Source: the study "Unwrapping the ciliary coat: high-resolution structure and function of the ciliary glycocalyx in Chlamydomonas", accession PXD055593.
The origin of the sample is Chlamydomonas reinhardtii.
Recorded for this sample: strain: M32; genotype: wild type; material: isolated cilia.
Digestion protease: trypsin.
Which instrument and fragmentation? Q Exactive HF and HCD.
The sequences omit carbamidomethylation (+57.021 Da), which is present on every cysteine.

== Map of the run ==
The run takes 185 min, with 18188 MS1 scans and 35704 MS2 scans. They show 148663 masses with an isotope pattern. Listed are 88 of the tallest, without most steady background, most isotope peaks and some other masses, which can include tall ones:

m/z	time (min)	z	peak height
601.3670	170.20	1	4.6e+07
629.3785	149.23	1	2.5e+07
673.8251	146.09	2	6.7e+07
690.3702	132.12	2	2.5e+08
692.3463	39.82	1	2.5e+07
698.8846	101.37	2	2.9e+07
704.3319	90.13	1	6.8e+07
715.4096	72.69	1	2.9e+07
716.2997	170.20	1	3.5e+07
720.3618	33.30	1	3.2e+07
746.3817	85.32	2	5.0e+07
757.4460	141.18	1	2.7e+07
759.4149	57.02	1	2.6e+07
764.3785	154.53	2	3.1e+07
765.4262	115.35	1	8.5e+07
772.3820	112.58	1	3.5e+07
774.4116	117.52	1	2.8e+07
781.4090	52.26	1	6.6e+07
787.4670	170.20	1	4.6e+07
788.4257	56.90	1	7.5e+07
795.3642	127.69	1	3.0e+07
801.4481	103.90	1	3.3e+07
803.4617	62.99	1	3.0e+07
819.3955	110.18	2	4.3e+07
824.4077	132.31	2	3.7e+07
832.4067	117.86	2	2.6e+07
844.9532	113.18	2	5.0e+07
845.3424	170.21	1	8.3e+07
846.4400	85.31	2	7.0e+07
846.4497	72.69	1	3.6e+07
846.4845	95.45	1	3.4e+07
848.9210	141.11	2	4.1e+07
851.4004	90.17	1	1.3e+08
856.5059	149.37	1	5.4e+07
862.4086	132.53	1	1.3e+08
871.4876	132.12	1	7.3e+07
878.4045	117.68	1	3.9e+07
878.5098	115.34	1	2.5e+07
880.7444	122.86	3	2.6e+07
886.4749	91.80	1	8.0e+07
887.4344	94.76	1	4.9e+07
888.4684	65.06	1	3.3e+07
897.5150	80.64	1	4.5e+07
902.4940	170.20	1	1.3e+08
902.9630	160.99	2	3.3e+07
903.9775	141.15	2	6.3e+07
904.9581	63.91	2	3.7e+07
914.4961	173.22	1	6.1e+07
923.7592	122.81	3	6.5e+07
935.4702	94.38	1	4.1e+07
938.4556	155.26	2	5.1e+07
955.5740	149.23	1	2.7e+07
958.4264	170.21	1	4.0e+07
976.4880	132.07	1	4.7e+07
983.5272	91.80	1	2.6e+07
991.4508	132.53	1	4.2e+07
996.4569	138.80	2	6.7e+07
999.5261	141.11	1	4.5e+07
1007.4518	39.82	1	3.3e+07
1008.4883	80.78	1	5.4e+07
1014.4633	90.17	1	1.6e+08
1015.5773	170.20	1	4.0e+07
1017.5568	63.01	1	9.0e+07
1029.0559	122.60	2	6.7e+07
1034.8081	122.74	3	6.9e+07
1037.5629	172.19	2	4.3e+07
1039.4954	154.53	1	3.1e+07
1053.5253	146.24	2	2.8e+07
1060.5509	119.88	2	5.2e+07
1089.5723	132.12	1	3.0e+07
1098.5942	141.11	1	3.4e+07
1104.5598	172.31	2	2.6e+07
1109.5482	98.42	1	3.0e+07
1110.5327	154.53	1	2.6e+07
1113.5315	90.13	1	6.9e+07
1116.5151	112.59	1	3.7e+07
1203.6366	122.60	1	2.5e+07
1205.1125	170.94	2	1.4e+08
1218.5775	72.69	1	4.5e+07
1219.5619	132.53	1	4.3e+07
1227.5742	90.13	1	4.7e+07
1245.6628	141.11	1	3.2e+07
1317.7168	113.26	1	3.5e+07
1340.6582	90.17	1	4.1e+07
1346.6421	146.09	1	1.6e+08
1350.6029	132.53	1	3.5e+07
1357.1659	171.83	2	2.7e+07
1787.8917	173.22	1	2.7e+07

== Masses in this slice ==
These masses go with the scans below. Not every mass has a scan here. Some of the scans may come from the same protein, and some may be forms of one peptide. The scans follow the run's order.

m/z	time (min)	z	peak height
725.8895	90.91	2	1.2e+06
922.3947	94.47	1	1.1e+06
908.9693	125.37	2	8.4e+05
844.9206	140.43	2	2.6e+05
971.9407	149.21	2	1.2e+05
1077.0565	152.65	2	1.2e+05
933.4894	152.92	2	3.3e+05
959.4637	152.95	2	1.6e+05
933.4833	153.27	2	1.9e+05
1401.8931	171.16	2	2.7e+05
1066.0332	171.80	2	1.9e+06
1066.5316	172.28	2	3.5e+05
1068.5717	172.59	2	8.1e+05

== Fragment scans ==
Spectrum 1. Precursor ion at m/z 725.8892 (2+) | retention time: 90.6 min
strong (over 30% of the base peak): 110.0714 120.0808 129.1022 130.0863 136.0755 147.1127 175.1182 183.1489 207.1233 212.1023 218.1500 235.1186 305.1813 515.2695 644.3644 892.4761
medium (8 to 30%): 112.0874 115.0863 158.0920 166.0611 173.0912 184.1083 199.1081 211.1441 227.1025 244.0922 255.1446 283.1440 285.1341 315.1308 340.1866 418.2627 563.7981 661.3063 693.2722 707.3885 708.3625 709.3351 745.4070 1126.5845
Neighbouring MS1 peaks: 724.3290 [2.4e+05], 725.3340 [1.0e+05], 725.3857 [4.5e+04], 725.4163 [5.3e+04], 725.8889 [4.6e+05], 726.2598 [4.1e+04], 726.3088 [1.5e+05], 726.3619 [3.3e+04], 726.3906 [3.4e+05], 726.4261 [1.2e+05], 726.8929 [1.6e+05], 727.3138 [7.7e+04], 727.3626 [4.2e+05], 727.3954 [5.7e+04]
Candidates:
* LPNPHFTPELSAK | very strong
Fragment matches: 147.1127: y1, 218.1500: y2, 305.1813: y3, 418.2627: y4, 644.3644: y6, 745.4070: y7, 892.4761: y8, 515.2695: y9 2+, 1126.5845: y10, 563.7981: y10 2+, 211.1441: b2, 129.1022: y1-H2O, 130.0863: y1-NH3, 183.1489: a2, 184.1083: int. PN-CO, 199.1081: int. TP, 207.1233: int. PH-CO, 212.1023: int. PN, 227.1025: int. PE, 235.1186: int. PH, 285.1341: int. HF, 340.1866: int. PEL, 110.0714: H immonium, 120.0808: F immonium

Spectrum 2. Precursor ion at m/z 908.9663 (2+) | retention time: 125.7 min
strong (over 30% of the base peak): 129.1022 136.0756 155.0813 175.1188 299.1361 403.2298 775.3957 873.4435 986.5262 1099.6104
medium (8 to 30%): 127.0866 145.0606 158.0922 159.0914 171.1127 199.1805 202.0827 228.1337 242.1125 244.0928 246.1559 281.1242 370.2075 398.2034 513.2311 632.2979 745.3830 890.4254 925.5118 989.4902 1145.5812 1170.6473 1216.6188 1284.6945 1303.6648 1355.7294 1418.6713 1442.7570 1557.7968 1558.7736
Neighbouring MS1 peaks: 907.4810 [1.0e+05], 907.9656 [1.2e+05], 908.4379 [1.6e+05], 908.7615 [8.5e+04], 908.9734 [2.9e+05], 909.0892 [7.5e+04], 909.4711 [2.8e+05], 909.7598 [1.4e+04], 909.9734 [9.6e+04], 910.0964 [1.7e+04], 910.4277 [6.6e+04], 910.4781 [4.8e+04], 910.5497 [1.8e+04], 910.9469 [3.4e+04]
Candidates:
* KMDSANALIGALAGEEAR | very strong
Fragment matches: 175.1188: y1, 246.1559: y2, 632.2979: y6, 745.3830: y7, 873.4435: y9, 986.5262: y10, 1099.6104: y11, 1170.6473: y12, 1284.6945: y13, 1355.7294: y14, 1557.7968: y16, 158.0922: y1-NH3, 370.2075: int. ANAL

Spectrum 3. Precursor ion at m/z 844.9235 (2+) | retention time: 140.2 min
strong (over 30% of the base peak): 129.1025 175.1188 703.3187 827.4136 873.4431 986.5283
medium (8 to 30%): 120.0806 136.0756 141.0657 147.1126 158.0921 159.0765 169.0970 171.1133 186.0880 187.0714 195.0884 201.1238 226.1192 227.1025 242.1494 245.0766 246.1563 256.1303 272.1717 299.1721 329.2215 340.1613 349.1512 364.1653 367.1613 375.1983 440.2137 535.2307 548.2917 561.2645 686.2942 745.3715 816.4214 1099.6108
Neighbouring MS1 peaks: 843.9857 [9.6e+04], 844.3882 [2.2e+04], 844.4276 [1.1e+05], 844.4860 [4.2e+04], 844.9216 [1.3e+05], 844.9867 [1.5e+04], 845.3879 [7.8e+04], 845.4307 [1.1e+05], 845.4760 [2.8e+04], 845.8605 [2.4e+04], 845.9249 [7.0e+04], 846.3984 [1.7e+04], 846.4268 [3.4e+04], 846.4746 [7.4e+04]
Relative to scan 2, this peptide measures about 128.09 Da lighter. Recurring here: that scan's y1, y2, y9, y10 and y11.
Candidates:
* MDSANALIGALAGEEAR | very strong
Fragment matches: 175.1188: y1, 246.1563: y2, 375.1983: y3, 561.2645: y5, 816.4214: y8, 873.4431: y9, 986.5283: y10, 1099.6108: y11, 158.0921: y1-NH3, 141.0657: int. SA-H2O, 159.0765: int. SA, 171.1133: int. IG, 186.0880: int. AN, 187.0714: int. GE, 242.1494: int. IGA, 299.1721: int. NAL

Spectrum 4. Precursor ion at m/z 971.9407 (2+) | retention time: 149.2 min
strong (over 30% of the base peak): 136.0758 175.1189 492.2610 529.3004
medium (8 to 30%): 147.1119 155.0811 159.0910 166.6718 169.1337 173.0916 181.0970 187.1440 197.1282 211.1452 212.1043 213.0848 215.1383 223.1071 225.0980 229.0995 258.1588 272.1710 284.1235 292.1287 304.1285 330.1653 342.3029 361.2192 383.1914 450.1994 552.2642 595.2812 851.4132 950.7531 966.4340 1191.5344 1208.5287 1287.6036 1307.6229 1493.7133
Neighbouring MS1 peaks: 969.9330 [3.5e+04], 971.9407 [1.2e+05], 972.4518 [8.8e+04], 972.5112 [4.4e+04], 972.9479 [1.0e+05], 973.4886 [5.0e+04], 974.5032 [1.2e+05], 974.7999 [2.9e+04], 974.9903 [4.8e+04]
Candidates:
* ASYQWVNQDMLDMVSR | very strong
Fragment matches: 175.1189: y1, 361.2192: y3, 492.2610: y4, 851.4132: y7, 966.4340: y8, 1208.5287: y10, 1307.6229: y11, 1493.7133: y12, 450.1994: b4, 1191.5344: y10-NH3, 304.1285: b3-H2O, 292.1287: int. YQ, 136.0758: Y immonium, 159.0910: W immonium

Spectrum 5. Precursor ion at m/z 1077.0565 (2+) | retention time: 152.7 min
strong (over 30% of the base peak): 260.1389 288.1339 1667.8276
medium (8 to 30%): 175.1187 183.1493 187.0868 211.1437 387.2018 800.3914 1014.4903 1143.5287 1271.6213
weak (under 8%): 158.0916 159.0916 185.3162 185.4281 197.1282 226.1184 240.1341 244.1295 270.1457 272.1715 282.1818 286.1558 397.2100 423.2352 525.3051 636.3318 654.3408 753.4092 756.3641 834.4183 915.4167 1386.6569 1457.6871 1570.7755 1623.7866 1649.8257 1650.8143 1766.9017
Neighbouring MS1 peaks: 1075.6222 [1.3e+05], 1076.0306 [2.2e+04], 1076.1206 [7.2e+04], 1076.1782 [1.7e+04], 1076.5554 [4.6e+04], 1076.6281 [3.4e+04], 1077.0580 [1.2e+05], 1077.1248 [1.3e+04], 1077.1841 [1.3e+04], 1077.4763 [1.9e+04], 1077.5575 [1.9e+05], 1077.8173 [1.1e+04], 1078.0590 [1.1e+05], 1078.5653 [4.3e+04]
Candidates:
* TWVVPLADKEVDFTETFR | very strong
Fragment matches: 175.1187: y1, 423.2352: y3, 800.3914: y6, 915.4167: y7, 1014.4903: y8, 1143.5287: y9, 1271.6213: y10, 1386.6569: y11, 1457.6871: y12, 1570.7755: y13, 1667.8276: y14, 834.4183: y14 2+, 1766.9017: y15, 288.1339: b2, 387.2018: b3, 158.0916: y1-NH3, 1649.8257: y14-H2O, 1650.8143: y14-NH3, 260.1389: a2, 183.1493: int. PL-CO, 197.1282: int. VP, 211.1437: int. PL, 244.1295: int. DK, 282.1818: int. PLA, 286.1558: int. WV, 397.2100: int. PLAD, 525.3051: int. PLADK, 654.3408: int. PLADKE, 159.0916: W immonium

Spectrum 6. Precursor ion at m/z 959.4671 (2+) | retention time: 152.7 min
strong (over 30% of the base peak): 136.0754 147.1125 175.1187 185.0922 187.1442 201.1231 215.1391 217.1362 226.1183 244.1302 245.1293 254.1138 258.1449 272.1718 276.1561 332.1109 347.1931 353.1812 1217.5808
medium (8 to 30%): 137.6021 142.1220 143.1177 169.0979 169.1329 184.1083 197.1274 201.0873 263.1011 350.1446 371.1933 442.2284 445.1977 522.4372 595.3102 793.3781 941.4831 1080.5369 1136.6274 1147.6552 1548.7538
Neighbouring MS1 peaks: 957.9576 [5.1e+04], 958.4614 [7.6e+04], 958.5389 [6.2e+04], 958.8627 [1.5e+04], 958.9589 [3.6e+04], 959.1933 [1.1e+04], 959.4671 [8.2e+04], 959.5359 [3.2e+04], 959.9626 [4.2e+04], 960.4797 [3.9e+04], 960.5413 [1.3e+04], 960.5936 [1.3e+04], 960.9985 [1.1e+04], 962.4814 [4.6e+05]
Candidates:
* ITDDFDKLLM[Oxidation]DTFAEK | strong
Fragment matches: 147.1125: y1, 276.1561: y2, 347.1931: y3, 595.3102: y5, 215.1391: b2, 445.1977: b4, 258.1449: y2-H2O, 793.3781: y7-CH4SO, 197.1274: b2-H2O, 187.1442: a2, 332.1109: int. TDD

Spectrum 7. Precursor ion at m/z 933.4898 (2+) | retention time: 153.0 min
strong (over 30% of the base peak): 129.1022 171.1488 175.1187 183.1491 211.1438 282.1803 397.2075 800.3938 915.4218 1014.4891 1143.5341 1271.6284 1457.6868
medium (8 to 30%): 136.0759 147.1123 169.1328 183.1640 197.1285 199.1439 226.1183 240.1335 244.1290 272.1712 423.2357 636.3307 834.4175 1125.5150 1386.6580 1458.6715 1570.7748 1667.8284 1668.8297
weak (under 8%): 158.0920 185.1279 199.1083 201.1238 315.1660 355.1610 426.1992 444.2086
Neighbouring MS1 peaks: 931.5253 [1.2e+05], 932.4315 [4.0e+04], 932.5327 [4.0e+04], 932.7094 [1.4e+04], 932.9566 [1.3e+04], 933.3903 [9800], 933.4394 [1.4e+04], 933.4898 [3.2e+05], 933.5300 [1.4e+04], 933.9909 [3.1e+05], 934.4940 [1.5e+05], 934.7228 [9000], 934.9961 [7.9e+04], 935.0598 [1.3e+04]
Against scan 5, the neutral mass is about 287.13 Da lighter. The peaks in common include that scan's y8, y9, y10, y11, y12, y13, y14 and y14 2+.
Candidates:
* VVPLADKEVDFTETFR | very strong
Fragment matches: 175.1187: y1, 423.2357: y3, 800.3938: y6, 915.4218: y7, 1014.4891: y8, 1143.5341: y9, 1271.6284: y10, 1386.6580: y11, 1457.6868: y12, 1570.7748: y13, 1667.8284: y14, 834.4175: y14 2+, 199.1439: b2, 158.0920: y1-NH3, 1125.5150: y9-H2O, 171.1488: a2, 169.1328: int. VP-CO, 183.1491: int. PL-CO, 185.1279: int. LA, 197.1285: int. VP, 211.1438: int. PL, 244.1290: int. DK, 282.1803: int. PLA, 315.1660: int. ADK, 397.2075: int. PLAD, 444.2086: int. ADKE, 1668.8297: y14 isotope

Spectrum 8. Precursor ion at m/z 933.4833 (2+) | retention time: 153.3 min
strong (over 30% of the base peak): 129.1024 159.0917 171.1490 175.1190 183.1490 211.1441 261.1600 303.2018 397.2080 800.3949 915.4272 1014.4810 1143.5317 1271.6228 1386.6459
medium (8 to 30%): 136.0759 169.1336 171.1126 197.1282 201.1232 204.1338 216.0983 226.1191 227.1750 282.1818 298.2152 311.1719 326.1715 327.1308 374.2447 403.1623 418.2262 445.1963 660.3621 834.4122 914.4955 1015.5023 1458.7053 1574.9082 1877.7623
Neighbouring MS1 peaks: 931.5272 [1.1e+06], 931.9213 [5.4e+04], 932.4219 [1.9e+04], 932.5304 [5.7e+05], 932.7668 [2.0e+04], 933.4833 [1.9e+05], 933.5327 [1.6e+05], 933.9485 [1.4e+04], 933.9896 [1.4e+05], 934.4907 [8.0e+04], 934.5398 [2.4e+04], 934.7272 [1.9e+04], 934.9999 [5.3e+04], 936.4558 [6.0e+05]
Same precursor as scan 7 and at about the same time. Shared peaks include that scan's y1, y6, y7, y8, y9, y10, y11 and y14 2+.
Candidates:
* VVPLADKEVDFTETFR | very strong
Fragment matches: 175.1190: y1, 800.3949: y6, 915.4272: y7, 1014.4810: y8, 1143.5317: y9, 1271.6228: y10, 1386.6459: y11, 834.4122: y14 2+, 418.2262: b8-NH3 2+, 171.1490: a2, 282.1818: int. PLA, 397.2080: int. PLAD

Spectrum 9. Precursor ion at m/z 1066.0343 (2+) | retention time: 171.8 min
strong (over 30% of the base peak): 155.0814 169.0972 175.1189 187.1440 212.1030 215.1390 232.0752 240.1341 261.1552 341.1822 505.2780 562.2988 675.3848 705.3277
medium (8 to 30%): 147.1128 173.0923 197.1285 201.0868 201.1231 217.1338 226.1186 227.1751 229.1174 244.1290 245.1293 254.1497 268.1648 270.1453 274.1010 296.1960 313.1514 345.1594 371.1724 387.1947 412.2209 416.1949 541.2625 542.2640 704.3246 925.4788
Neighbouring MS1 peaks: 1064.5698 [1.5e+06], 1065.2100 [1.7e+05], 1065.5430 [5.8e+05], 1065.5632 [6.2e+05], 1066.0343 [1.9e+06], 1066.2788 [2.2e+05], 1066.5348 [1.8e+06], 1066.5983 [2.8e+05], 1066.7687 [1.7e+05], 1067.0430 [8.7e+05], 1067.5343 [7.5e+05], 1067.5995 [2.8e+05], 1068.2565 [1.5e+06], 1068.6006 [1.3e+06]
Candidates:
* LTGDCALASAFVSYLGPFNK | strong
Fragment matches: 147.1128: y1, 261.1552: y2, 505.2780: y4, 562.2988: y5, 675.3848: y6, 925.4788: y8, 215.1390: b2, 244.1290: y2-NH3, 197.1285: b2-H2O, 254.1497: b3-H2O, 187.1440: a2, 268.1648: int. LGP, 274.1010: int. TGD, 345.1594: int. CAL, 416.1949: int. CALA

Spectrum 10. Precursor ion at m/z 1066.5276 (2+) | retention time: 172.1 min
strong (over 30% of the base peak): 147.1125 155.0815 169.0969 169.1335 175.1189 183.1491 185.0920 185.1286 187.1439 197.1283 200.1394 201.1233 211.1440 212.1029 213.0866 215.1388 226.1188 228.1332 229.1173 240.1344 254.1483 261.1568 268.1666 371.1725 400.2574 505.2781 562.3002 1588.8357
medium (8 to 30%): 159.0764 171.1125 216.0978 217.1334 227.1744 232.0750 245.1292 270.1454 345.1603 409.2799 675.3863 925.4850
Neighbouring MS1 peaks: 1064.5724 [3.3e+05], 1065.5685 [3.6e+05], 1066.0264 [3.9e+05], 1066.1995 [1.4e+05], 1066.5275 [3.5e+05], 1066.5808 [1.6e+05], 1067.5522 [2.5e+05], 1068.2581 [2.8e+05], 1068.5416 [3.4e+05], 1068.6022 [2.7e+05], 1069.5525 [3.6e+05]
Candidates:
* LTGDCALASAFVSYLGPFNK with an M+1 precursor | strong
Fragment matches: 147.1125: y1, 261.1568: y2, 505.2781: y4, 562.3002: y5, 675.3863: y6, 925.4850: y8, 215.1388: b2, 197.1283: b2-H2O, 254.1483: b3-H2O, 187.1439: a2, 268.1666: int. LGP, 345.1603: int. CAL

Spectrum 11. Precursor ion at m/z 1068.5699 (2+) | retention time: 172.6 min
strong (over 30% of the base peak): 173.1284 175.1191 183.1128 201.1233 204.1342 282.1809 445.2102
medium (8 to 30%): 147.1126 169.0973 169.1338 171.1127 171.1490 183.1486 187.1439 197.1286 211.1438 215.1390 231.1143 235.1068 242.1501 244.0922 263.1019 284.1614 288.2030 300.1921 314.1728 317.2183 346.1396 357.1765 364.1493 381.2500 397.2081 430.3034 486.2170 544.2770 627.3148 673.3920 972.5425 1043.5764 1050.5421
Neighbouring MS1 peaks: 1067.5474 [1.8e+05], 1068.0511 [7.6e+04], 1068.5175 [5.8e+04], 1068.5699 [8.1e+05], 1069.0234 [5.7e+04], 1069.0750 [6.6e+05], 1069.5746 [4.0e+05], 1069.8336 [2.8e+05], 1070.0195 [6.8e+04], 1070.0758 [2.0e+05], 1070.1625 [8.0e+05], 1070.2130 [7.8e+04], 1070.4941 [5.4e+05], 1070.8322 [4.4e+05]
Candidates:
* VTVVDFTVTMAGLEDQLLGK | strong
Fragment matches: 147.1126: y1, 204.1342: y2, 317.2183: y3, 430.3034: y4, 673.3920: y6, 972.5425: y9, 1043.5764: y10, 201.1233: b2, 300.1921: b3, 183.1128: b2-H2O, 282.1809: b3-H2O, 381.2500: b4-H2O, 173.1284: a2, 171.1127: int. GL, 235.1068: int. DF-CO, 242.1501: int. QL, 244.0922: int. DQ, 263.1019: int. DF, 314.1728: int. VVD, 346.1396: int. DFT-H2O, 357.1765: int. DQL, 364.1493: int. DFT, 486.2170: int. LEDQ

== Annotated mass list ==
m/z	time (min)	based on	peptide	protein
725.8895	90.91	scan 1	LPNPHFTPELSAK	ODA2
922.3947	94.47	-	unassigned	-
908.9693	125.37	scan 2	KMDSANALIGALAGEEAR	ODA2
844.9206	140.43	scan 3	MDSANALIGALAGEEAR	ODA2
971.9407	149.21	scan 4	ASYQWVNQDMLDMVSR	ODA2
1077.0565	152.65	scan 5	TWVVPLADKEVDFTETFR	ODA2
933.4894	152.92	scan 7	VVPLADKEVDFTETFR	ODA2
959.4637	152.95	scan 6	ITDDFDKLLM[Oxidation]DTFAEK	ODA2
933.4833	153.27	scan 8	VVPLADKEVDFTETFR	ODA2
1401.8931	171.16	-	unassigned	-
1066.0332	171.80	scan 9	LTGDCALASAFVSYLGPFNK	ODA2
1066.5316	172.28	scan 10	LTGDCALASAFVSYLGPFNK with an M+1 precursor	ODA2
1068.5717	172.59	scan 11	VTVVDFTVTMAGLEDQLLGK	ODA2

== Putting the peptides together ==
- Scans 1, 2, 3, 4, 5, 6, 7, 8, 9, 10 and 11: 9 peptides of Dynein gamma chain, flagellar outer arm (ODA2, Q39575). These scans cover residues 3329-3346, 3361-3380, 3519-3536, 3543-3575, 4009-4024 and 4102-4117 of its 4485 residues.